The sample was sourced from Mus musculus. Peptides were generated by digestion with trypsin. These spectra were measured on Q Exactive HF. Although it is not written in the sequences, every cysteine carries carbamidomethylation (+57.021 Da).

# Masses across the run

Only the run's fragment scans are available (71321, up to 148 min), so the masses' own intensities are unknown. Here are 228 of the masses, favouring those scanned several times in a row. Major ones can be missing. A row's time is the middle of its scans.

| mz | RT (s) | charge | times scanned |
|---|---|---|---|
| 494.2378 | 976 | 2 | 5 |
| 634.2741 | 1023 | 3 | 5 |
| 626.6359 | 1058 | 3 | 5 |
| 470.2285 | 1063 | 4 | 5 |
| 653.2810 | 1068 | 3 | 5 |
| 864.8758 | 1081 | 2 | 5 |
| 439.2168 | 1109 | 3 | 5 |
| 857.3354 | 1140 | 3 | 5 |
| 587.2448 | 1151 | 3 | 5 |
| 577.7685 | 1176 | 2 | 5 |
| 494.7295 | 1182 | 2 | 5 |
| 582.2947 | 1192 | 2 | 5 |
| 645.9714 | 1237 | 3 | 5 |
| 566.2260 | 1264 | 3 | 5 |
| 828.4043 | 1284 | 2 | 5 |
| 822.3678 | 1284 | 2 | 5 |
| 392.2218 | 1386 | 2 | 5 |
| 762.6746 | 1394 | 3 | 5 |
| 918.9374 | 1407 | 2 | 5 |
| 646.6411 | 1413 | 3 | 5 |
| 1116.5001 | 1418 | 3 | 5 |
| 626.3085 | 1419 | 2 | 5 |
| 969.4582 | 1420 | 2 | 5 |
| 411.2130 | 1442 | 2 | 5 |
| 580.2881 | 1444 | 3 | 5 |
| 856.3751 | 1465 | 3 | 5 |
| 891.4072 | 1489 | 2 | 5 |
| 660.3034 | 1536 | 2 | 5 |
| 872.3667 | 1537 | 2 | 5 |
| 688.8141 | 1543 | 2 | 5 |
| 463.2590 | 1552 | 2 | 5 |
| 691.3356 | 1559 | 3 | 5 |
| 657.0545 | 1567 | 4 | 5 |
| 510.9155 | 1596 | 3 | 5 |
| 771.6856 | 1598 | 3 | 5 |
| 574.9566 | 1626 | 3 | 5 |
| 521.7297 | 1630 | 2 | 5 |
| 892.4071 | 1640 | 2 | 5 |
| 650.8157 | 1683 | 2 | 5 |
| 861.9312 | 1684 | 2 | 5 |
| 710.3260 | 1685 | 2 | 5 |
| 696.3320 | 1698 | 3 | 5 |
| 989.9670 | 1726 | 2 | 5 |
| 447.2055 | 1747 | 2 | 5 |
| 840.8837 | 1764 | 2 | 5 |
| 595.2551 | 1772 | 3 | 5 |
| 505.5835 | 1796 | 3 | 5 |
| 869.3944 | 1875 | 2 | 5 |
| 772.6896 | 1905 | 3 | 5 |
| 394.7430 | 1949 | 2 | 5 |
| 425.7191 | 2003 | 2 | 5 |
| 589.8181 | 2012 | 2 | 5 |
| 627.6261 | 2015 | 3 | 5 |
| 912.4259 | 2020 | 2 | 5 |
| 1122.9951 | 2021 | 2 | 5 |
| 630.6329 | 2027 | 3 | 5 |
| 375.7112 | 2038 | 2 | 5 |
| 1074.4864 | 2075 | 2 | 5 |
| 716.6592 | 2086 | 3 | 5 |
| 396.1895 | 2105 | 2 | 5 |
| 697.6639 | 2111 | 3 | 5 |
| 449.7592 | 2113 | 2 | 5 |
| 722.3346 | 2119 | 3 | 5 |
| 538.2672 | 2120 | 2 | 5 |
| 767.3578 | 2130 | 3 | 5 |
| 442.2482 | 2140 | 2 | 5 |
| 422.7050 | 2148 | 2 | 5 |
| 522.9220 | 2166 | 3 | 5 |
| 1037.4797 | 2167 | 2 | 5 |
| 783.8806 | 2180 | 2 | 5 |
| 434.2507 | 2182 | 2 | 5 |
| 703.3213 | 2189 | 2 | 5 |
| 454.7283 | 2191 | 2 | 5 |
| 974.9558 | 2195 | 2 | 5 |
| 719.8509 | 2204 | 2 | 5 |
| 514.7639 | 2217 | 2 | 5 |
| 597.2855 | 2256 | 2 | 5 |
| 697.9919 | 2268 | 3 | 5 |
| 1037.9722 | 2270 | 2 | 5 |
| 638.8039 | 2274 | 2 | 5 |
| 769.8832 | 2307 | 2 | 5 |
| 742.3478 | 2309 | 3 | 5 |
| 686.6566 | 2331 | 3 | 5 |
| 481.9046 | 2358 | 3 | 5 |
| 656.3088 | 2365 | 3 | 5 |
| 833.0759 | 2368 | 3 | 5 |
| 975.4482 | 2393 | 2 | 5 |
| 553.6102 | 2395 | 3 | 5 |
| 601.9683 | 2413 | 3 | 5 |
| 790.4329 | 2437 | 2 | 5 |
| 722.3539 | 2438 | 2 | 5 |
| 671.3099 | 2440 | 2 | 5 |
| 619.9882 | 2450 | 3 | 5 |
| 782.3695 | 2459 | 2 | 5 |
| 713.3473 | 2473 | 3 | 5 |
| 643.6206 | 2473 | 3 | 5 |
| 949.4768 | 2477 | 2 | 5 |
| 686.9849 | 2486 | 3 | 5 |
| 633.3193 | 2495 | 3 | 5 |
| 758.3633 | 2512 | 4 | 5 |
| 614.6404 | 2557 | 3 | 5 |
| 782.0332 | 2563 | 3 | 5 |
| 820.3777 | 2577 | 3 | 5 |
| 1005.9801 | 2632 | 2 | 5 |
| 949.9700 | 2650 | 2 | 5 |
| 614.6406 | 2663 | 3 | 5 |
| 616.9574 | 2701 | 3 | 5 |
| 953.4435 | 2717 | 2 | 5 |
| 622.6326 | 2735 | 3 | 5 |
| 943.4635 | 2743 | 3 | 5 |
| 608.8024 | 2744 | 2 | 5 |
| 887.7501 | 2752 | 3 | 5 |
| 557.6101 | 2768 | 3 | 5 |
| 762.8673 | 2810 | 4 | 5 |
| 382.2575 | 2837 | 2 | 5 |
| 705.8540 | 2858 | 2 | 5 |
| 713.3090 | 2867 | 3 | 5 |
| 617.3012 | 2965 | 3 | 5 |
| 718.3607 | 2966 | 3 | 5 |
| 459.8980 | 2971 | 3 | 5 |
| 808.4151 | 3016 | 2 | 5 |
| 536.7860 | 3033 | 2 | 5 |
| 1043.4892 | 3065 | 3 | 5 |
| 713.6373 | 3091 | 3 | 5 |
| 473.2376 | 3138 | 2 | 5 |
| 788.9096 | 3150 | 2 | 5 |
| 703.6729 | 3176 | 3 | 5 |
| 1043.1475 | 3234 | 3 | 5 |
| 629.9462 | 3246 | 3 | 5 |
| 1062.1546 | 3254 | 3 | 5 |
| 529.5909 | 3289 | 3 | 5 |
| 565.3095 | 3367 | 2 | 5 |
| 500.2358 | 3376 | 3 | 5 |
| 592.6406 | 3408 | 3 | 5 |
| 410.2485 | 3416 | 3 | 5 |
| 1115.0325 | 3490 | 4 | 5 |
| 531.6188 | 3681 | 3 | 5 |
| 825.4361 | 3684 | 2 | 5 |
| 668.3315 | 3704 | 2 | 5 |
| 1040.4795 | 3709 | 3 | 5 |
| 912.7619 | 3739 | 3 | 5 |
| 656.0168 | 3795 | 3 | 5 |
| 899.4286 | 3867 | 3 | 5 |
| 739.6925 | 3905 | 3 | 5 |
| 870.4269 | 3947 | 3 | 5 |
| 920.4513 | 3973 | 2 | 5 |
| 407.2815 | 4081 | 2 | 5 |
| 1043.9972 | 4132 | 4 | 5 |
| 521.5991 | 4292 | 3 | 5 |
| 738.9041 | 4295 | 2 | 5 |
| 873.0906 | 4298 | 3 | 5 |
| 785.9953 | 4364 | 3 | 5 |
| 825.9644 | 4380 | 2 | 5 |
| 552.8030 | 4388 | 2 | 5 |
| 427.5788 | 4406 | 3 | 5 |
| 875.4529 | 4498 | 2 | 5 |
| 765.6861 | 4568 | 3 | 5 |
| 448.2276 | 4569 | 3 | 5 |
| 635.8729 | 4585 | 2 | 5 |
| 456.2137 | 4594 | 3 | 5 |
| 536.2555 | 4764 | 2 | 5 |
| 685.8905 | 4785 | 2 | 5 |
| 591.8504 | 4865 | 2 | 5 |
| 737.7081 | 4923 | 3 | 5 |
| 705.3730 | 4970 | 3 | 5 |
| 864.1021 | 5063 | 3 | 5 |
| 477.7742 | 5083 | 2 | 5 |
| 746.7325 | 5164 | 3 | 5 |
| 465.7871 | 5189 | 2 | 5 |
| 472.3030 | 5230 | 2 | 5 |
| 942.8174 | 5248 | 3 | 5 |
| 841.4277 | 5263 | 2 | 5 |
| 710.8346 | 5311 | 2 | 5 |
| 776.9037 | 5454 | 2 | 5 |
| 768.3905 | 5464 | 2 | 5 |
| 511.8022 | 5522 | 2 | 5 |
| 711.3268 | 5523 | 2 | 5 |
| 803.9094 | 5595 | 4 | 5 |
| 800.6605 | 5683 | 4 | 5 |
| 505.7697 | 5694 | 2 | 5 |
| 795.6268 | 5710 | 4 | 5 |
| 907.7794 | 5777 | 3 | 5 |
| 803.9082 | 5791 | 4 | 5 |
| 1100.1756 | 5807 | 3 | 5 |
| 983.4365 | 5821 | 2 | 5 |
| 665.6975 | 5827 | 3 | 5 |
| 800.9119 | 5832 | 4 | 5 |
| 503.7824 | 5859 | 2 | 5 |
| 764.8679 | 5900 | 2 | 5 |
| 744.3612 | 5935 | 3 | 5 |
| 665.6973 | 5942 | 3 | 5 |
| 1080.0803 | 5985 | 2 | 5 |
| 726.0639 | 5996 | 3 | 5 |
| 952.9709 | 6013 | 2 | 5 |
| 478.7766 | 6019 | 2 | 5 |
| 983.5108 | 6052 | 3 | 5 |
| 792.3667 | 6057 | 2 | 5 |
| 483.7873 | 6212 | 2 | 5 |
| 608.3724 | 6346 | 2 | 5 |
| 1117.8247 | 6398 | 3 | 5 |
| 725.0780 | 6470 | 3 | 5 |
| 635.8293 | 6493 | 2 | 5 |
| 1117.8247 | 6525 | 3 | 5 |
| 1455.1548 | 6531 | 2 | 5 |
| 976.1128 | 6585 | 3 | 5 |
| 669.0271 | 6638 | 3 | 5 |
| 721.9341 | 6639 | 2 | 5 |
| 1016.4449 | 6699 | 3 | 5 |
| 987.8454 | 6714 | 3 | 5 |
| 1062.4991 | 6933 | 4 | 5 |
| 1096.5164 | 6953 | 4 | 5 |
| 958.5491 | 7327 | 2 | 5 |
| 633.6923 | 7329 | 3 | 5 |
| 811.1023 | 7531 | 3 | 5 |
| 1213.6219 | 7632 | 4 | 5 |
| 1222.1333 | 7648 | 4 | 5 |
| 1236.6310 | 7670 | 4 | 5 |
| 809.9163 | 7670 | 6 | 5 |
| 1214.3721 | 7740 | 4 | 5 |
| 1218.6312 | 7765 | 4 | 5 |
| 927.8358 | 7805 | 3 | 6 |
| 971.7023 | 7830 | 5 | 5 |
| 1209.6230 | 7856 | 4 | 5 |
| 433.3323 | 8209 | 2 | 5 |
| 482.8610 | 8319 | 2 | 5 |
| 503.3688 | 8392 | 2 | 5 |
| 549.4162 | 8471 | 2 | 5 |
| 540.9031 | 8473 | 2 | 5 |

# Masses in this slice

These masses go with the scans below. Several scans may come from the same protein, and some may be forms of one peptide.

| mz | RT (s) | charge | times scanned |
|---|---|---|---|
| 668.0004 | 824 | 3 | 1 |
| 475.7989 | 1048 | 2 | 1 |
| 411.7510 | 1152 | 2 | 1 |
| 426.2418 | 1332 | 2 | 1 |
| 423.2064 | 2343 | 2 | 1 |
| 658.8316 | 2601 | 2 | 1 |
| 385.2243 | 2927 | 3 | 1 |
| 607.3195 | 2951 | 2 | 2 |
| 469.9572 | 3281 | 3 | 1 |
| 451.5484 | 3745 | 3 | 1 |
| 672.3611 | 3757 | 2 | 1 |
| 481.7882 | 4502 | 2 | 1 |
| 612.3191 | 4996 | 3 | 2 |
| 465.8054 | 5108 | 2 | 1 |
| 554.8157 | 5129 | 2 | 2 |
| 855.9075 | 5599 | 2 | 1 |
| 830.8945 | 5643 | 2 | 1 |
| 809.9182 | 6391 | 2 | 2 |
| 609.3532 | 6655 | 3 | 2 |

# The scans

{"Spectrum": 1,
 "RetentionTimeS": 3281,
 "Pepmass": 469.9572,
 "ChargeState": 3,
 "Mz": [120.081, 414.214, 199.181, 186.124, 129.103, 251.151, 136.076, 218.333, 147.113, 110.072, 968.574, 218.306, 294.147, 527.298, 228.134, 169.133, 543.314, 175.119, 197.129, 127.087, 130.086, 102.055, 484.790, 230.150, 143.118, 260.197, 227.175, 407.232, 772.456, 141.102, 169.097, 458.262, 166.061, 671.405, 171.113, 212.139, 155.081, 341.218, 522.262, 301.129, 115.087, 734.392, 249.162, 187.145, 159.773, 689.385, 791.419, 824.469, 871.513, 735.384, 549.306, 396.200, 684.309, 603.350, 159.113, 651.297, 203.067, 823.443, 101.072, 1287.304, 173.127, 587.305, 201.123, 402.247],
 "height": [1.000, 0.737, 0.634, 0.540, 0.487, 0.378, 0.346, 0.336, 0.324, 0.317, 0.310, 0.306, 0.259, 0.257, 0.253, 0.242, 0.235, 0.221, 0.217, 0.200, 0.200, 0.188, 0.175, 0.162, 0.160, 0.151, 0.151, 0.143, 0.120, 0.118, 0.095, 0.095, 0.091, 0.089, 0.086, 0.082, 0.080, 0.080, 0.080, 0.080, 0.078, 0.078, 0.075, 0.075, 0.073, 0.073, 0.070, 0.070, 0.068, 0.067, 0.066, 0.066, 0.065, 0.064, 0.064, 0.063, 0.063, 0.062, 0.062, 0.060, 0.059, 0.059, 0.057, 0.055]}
Candidate peptides:
1. LLNVPVTKPGEIK (near certain, 99%)
Ions assigned: y1 147.11, y2 260.20, y5 543.31, y6 671.41, y7 772.46, y8 871.51, y9 968.57, y9^2+ 484.79, b2 227.18, b3 341.22, y1-18 129.10, y1-17 130.09, a2 199.18, imm. E 102.06

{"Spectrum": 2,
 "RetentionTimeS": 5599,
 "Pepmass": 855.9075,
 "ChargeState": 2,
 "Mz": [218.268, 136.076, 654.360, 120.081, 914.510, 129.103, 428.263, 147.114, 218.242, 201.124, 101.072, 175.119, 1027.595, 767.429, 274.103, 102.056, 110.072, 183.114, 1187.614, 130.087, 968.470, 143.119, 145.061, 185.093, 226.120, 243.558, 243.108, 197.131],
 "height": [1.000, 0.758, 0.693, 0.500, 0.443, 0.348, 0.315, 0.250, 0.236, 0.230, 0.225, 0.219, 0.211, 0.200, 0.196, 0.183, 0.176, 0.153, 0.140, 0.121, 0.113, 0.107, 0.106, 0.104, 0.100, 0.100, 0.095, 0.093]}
Candidate peptides:
1. SGEYSCIFLPEPVGR (very likely, 90%)
Ions assigned: y1 175.12, y4 428.26, y6 654.36, y8 914.51, y9 1027.60, y10 1187.61, b2 145.06, b3 274.10, imm. E 102.06, imm. F 120.08, imm. Y 136.08

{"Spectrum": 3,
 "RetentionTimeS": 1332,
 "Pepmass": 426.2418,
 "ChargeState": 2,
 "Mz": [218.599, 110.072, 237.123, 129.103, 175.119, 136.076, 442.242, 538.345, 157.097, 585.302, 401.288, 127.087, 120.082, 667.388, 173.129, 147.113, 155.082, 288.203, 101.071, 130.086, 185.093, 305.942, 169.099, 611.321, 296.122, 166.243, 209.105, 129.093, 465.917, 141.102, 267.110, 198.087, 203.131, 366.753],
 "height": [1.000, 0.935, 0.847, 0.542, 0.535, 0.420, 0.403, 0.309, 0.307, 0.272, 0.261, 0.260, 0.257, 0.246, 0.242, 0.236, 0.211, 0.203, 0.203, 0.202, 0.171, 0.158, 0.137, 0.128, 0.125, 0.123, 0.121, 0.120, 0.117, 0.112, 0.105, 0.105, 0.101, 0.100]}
Candidate peptides:
1. SPEHLIR (near certain, 99%)
Ions assigned: y1 175.12, y2 288.20, y3 401.29, y4 538.35, y5 667.39, b2 185.09, b3-18 296.12, a2 157.10, imm. H 110.07

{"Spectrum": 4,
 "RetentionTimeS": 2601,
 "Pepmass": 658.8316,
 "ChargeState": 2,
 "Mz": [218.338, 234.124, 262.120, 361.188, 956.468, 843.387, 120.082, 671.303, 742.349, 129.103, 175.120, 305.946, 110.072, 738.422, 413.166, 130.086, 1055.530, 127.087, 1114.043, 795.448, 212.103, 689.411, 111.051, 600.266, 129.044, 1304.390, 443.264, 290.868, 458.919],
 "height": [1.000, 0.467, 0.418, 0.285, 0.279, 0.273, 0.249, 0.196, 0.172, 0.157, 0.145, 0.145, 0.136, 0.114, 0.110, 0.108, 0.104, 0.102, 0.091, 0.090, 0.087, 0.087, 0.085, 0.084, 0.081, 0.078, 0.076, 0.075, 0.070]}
Candidate peptides:
1. NFVLTAAHCAGR (near certain, 99%)
Ions assigned: y1 175.12, y5 600.27, y6 671.30, y7 742.35, y8 843.39, y9 956.47, y10 1055.53, b2 262.12, b3 361.19, a2 234.12, imm. H 110.07, imm. F 120.08

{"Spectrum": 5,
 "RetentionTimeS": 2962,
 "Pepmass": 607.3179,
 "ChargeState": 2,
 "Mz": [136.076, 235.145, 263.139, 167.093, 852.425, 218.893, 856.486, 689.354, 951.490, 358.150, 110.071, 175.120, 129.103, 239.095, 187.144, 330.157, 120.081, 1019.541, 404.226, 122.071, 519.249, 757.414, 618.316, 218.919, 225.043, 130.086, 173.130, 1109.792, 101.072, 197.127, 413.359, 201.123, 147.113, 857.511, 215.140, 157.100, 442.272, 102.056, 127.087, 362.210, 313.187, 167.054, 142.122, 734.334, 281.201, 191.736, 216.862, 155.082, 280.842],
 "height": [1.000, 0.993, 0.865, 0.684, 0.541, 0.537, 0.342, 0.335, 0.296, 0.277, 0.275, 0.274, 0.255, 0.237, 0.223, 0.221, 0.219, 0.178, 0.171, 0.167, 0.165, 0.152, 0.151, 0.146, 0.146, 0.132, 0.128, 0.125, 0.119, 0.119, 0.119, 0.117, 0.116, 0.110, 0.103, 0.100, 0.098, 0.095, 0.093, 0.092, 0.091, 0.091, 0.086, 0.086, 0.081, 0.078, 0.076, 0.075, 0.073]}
Candidate peptides:
1. VYVYAVN(+0.98)QTR (near certain, 98%)
Ions assigned: y1 175.12, y3 404.23, y4 519.25, y5 618.32, y6 689.35, y7 852.43, y8 951.49, b2 263.14, b3 362.21, a2 235.15, imm. Q 101.07, imm. Y 136.08

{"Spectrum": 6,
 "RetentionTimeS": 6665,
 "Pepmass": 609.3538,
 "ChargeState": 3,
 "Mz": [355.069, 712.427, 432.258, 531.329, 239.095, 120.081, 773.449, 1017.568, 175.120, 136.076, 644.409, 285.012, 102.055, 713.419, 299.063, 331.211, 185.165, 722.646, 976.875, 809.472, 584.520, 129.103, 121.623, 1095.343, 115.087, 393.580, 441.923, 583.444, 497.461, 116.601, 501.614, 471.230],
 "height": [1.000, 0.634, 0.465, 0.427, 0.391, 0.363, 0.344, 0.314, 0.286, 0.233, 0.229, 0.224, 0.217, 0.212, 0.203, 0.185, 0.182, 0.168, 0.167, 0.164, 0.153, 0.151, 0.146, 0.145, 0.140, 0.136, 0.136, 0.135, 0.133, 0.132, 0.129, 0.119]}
Candidate peptides:
1. KELIDLPPFEIVTGVR (near certain, 99%)
Ions assigned: y1 175.12, y3 331.21, y4 432.26, y5 531.33, y6 644.41, y7 773.45, y9 1017.57, b6 712.43, b7 809.47, imm. E 102.06, imm. F 120.08

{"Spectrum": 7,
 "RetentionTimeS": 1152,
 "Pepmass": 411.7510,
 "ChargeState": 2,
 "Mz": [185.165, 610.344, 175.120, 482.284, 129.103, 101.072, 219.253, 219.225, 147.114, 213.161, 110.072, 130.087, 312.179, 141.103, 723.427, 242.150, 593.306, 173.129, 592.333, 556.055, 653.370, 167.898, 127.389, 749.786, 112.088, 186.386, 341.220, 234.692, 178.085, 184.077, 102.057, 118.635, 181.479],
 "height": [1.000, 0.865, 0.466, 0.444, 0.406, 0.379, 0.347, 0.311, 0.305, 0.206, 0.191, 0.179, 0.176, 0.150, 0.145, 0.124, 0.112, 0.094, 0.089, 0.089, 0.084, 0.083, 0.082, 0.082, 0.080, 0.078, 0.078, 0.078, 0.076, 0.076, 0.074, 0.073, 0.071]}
Candidate peptides:
1. VLQAVHR (near certain, 99%)
Ions assigned: y1 175.12, y2 312.18, y4 482.28, y5 610.34, y6 723.43, b2 213.16, b3 341.22, a2 185.17, internal-LQ 242.15, imm. Q 101.07, imm. H 110.07, imm. R-17 112.09

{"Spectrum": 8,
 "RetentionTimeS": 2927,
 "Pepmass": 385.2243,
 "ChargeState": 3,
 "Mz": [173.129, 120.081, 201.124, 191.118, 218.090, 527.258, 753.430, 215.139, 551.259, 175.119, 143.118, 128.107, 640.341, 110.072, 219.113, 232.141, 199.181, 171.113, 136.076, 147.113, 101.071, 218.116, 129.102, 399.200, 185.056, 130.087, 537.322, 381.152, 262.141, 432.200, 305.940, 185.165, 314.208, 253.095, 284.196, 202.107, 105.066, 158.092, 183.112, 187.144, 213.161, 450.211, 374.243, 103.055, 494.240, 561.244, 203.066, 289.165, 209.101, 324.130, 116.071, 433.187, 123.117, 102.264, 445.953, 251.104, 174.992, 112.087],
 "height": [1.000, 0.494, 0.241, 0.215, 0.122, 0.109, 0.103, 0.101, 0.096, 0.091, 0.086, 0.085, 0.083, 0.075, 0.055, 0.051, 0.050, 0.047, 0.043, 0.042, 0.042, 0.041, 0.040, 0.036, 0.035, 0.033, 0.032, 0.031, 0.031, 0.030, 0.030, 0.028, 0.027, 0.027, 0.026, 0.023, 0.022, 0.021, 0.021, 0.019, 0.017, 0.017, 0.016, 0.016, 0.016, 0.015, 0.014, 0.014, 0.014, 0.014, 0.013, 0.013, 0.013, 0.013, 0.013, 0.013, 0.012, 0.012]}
Candidate peptides:
1. SITVLLGAHN(+0.98)K (near certain, 99%)
Ions assigned: y1 147.11, y2 262.14, y3 399.20, y5 527.26, y6 640.34, y7 753.43, b2 201.12, y1-18 129.10, y1-17 130.09, b2-18 183.11, a2 173.13, internal-LG-28 143.12, internal-LG 171.11, internal-VL-28 185.17, internal-IT-28 187.14, internal-VL 213.16, internal-IT 215.14, internal-HN(+0.98) 253.10, internal-LLG 284.20, internal-ITV 314.21, internal-AHN(+0.98) 324.13, internal-GAHN(+0.98) 381.15, imm. H 110.07

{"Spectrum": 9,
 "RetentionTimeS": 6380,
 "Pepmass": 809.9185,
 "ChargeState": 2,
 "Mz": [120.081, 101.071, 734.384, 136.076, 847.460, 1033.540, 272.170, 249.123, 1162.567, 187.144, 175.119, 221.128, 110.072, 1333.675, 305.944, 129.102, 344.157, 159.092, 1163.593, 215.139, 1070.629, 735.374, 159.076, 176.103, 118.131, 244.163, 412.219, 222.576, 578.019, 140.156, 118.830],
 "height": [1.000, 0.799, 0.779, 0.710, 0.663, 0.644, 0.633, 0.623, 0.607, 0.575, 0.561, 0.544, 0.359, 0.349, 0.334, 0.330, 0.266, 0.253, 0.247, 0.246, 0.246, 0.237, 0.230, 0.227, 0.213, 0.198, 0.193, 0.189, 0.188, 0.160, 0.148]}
Candidate peptides:
1. TGQGLEWIGEIYPR (near certain, 99%)
Ions assigned: y1 175.12, y2 272.17, y6 734.38, y7 847.46, y8 1033.54, y9 1162.57, b2 159.08, b4 344.16, imm. Q 101.07, imm. Y 136.08, imm. W 159.09

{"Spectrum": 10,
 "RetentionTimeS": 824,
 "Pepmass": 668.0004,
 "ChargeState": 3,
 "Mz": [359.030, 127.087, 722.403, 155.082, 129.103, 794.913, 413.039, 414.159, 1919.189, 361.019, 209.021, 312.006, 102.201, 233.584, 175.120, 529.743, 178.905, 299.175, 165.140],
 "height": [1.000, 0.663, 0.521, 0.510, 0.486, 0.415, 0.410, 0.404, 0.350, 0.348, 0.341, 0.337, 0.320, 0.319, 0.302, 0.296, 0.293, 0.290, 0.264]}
Candidate peptides: unknown

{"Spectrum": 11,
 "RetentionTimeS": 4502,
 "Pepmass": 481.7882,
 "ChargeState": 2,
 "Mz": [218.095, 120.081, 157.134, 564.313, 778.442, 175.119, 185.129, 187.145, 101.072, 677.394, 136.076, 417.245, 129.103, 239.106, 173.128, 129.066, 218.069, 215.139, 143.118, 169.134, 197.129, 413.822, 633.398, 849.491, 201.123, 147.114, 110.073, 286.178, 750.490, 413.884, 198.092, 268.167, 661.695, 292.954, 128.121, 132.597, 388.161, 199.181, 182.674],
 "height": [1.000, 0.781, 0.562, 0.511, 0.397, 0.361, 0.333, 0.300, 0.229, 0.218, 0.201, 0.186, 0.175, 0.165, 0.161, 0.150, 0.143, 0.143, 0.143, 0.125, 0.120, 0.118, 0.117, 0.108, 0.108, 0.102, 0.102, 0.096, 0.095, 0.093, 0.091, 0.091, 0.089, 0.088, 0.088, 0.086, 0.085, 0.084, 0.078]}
Candidate peptides:
1. LATLFLER (near certain, 99%)
Ions assigned: y1 175.12, y3 417.25, y4 564.31, y5 677.39, y6 778.44, y7 849.49, b2 185.13, b3 286.18, b3-18 268.17, a2 157.13, internal-TL-28 187.15, internal-TL-18 197.13, internal-TL 215.14, imm. F 120.08

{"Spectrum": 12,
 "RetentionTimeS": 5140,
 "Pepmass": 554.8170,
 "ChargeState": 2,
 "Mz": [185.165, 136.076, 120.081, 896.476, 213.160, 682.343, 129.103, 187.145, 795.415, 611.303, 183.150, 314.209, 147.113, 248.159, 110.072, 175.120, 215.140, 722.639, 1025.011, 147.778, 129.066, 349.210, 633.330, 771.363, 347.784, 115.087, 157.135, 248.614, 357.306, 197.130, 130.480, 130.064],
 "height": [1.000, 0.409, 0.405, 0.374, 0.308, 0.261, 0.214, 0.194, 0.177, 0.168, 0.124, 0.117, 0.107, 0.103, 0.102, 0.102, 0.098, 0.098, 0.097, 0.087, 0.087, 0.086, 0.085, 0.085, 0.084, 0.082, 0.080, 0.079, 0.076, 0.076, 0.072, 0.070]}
Candidate peptides:
1. VLTLAN(+0.98)FTTK (very likely, 95%)
Ions assigned: y1 147.11, y2 248.16, y3 349.21, y5 611.30, y6 682.34, y7 795.42, y8 896.48, b2 213.16, b3 314.21, y1-18 129.10, a2 185.17, internal-LT-28 187.15, internal-LT-18 197.13, internal-LT 215.14, imm. F 120.08

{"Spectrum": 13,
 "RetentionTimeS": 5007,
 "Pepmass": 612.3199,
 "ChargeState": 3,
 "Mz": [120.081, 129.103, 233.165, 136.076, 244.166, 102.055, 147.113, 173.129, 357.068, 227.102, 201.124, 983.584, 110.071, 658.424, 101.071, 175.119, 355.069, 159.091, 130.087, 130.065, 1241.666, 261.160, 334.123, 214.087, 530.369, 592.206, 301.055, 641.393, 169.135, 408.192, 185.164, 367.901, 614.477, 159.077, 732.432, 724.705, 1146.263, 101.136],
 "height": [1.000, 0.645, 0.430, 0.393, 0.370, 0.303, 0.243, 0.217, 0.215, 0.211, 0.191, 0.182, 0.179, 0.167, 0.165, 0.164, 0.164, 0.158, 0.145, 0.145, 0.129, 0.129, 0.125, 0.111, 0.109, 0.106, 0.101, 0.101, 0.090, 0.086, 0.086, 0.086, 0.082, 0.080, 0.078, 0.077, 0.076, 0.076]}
Candidate peptides:
1. LFM(+15.99)WEEPEVQAALKK (near certain, 99%)
Ions assigned: y1 147.11, y5 530.37, y6 658.42, y9 983.58, y11 1241.67, b2 261.16, b3 408.19, y1-18 129.10, y1-17 130.09, y6-17 641.39, a2 233.17, internal-M(+15.99)WEE 592.21, imm. Q 101.07, imm. E 102.06, imm. F 120.08, imm. W 159.09

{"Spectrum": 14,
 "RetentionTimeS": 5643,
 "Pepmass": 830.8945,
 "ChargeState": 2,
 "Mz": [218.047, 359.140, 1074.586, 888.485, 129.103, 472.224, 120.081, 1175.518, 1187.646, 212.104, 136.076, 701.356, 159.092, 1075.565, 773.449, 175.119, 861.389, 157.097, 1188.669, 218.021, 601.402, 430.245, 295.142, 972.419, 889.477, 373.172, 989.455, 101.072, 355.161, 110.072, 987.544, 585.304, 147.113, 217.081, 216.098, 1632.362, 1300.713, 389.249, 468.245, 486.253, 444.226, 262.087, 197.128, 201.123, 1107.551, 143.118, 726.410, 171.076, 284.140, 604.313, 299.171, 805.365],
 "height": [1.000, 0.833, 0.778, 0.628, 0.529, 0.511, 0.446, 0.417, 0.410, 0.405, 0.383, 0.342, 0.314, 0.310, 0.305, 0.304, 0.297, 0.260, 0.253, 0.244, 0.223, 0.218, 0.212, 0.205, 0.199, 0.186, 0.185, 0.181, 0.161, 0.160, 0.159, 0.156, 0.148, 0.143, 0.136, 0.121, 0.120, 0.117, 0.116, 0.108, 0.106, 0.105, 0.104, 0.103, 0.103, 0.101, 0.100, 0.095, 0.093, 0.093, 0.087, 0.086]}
Candidate peptides:
1. GVDTLWQCPSSPWK (near certain, 99%)
Ions assigned: y1 147.11, y3 430.25, y5 604.31, y6 701.36, y7 861.39, y8 989.46, y9 1175.52, b2 157.10, b4 373.17, b5 486.25, y8-17 972.42, b4-18 355.16, b5-18 468.25, a2 129.10, imm. Q 101.07, imm. W 159.09

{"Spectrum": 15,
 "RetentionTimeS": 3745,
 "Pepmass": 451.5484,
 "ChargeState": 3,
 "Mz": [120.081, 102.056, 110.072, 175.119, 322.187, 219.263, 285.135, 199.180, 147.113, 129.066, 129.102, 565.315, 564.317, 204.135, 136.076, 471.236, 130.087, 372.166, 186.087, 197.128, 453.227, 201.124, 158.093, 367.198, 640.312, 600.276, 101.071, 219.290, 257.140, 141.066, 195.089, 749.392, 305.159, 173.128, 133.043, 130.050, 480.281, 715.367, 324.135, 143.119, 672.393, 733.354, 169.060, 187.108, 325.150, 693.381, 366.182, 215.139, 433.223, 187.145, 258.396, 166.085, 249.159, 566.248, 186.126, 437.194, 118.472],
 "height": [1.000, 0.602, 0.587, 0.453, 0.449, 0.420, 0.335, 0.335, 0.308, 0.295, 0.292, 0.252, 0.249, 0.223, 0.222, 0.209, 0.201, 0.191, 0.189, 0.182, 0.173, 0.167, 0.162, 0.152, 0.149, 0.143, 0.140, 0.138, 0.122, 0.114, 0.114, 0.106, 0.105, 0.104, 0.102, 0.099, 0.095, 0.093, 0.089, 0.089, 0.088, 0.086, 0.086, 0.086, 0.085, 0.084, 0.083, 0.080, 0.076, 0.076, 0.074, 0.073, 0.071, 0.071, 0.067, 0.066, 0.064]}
Candidate peptides:
1. GHELEFCLYGK (near certain, 99%)
Ions assigned: y1 147.11, y2 204.14, y3 367.20, y4 480.28, y5 640.31, b2 195.09, b3 324.14, y1-18 129.10, y1-17 130.09, y2-18 186.13, y2-17 187.11, imm. E 102.06, imm. H 110.07, imm. F 120.08, imm. C(cam) 133.04, imm. Y 136.08
Likely co-fragmented peptide: HFSVEGQLEFR, charge 3, m/z 450.23; its peaks: y1 175.12, b2 285.14, y2 322.19, b3 372.17, b4 471.24, y4 564.32, b5 600.28, y6 749.39

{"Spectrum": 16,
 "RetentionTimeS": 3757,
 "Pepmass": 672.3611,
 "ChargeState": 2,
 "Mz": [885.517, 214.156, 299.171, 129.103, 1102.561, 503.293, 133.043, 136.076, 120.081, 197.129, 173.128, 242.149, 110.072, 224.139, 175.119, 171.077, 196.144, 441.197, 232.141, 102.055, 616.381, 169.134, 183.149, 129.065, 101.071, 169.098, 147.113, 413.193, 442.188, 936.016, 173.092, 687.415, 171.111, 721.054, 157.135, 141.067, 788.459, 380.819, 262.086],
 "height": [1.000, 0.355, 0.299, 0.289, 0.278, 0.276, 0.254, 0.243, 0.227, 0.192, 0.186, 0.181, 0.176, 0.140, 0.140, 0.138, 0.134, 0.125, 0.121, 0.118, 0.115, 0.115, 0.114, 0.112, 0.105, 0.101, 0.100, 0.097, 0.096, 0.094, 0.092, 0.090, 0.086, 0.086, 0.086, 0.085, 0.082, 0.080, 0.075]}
Candidate peptides:
1. QLGCPTAISAIGR (near certain, 99%)
Ions assigned: y1 175.12, y2 232.14, y5 503.29, y6 616.38, y7 687.42, y8 788.46, y9 885.52, y11 1102.56, b2 242.15, b3 299.17, b2-18 224.14, b4-18 441.20, a1 101.07, a2 214.16, internal-LG 171.11, internal-TA 173.09, imm. C(cam) 133.04

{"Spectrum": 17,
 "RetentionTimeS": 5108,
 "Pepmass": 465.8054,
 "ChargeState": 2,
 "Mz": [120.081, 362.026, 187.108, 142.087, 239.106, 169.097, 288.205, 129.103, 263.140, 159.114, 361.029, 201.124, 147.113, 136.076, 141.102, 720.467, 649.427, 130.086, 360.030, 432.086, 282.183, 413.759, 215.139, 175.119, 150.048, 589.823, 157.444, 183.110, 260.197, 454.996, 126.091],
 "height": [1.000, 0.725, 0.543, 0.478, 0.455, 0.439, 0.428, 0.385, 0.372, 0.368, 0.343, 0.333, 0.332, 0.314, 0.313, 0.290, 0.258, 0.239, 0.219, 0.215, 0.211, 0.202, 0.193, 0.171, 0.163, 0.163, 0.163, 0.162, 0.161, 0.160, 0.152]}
Candidate peptides:
1. IPALLYLK (very likely, 95%)
Ions assigned: y1 147.11, y2 260.20, y5 649.43, y6 720.47, b3 282.18, y1-18 129.10, y1-17 130.09, imm. Y 136.08

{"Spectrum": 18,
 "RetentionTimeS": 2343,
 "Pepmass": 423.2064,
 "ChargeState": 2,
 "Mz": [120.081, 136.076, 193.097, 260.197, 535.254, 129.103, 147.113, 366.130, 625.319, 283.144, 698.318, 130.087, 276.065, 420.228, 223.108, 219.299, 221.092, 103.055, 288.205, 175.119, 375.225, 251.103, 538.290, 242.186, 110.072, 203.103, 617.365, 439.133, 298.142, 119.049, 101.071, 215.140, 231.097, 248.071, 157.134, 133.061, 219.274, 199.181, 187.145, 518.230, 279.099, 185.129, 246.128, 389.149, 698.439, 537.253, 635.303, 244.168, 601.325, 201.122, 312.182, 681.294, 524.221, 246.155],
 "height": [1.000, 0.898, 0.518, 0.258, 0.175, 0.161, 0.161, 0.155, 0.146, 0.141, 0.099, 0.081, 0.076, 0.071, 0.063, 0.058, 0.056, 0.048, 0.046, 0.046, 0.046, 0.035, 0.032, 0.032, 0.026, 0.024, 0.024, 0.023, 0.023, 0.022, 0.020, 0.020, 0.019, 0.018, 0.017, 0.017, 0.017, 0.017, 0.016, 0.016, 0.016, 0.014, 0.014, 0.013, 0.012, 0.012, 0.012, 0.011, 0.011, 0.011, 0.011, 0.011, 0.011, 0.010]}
Candidate peptides:
1. GYSYDLK (near certain, 99%)
Ions assigned: y1 147.11, y2 260.20, y3 375.23, y4 538.29, y5 625.32, b2 221.09, y1-18 129.10, y1-17 130.09, y2-18 242.19, b6-18 681.29, a2 193.10, internal-YS-28 223.11, internal-YS 251.10, internal-YD 279.10, internal-SYD 366.13, imm. Y 136.08

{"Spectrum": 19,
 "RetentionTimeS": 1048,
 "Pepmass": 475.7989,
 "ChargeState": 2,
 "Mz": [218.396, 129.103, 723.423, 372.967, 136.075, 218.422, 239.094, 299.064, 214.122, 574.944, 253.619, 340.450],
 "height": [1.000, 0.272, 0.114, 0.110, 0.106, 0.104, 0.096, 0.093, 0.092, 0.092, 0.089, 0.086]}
Candidate peptides:
1. KVLQAVHR (toss-up, 60%)
Ions assigned: y6 723.42

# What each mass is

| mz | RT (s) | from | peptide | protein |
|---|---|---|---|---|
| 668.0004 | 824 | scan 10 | unlabelled | - |
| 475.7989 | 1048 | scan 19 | KVLQAVHR (uncertain) | Rtn2, if the peptide is right |
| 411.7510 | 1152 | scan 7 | VLQAVHR | Rtn2 |
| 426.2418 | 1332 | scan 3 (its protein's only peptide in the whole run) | SPEHLIR | Anxa9 (rests on one peptide) |
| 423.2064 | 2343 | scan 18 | GYSYDLK | Psmb5 |
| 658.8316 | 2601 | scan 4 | NFVLTAAHCAGR | Cma1 |
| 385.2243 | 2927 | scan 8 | SITVLLGAHN(+0.98)K | Cma1 |
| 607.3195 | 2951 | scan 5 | VYVYAVN(+0.98)QTR | Itga1 |
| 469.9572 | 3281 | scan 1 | LLNVPVTKPGEIK | Hephl1 |
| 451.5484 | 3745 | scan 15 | GHELEFCLYGK | Sort1 |
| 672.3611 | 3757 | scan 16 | QLGCPTAISAIGR | Cd163 |
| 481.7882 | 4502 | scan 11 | LATLFLER | Hephl1 |
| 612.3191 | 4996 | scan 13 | LFM(+15.99)WEEPEVQAALKK | Apobec2 |
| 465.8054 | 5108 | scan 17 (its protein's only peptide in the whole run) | IPALLYLK | Neu2 (rests on one peptide) |
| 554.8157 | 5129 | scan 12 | VLTLAN(+0.98)FTTK | Thy1 |
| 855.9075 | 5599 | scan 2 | SGEYSCIFLPEPVGR | Bsg |
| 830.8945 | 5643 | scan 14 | GVDTLWQCPSSPWK | Cd163 |
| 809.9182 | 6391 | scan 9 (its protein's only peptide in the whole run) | TGQGLEWIGEIYPR | Immmunoglobulin heavy chain variable region (U5JE79) (rests on one peptide) |
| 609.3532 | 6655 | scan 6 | KELIDLPPFEIVTGVR | Apobec2 |

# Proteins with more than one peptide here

- Scans 1 and 11: 2 peptides of Ferroxidase HEPHL1 (Hephl1, Q3V1H3). These scans cover residues 57-64 and 849-861 of its 1159 residues.
- Scans 4 and 8: 2 peptides of Chymase (Cma1, P21844). These scans cover residues 59-81 of its 247 residues.
- Scans 6 and 13: 2 peptides of C->U-editing enzyme APOBEC-2 (Apobec2, Q9WV35). These scans cover residues 31-46 and 154-168 of its 224 residues.
- Scans 14 and 16: 2 peptides of Scavenger receptor cysteine-rich type 1 protein M130 (Cd163, Q2VLH6). These scans cover residues 305-317 and 898-911 of its 1121 residues.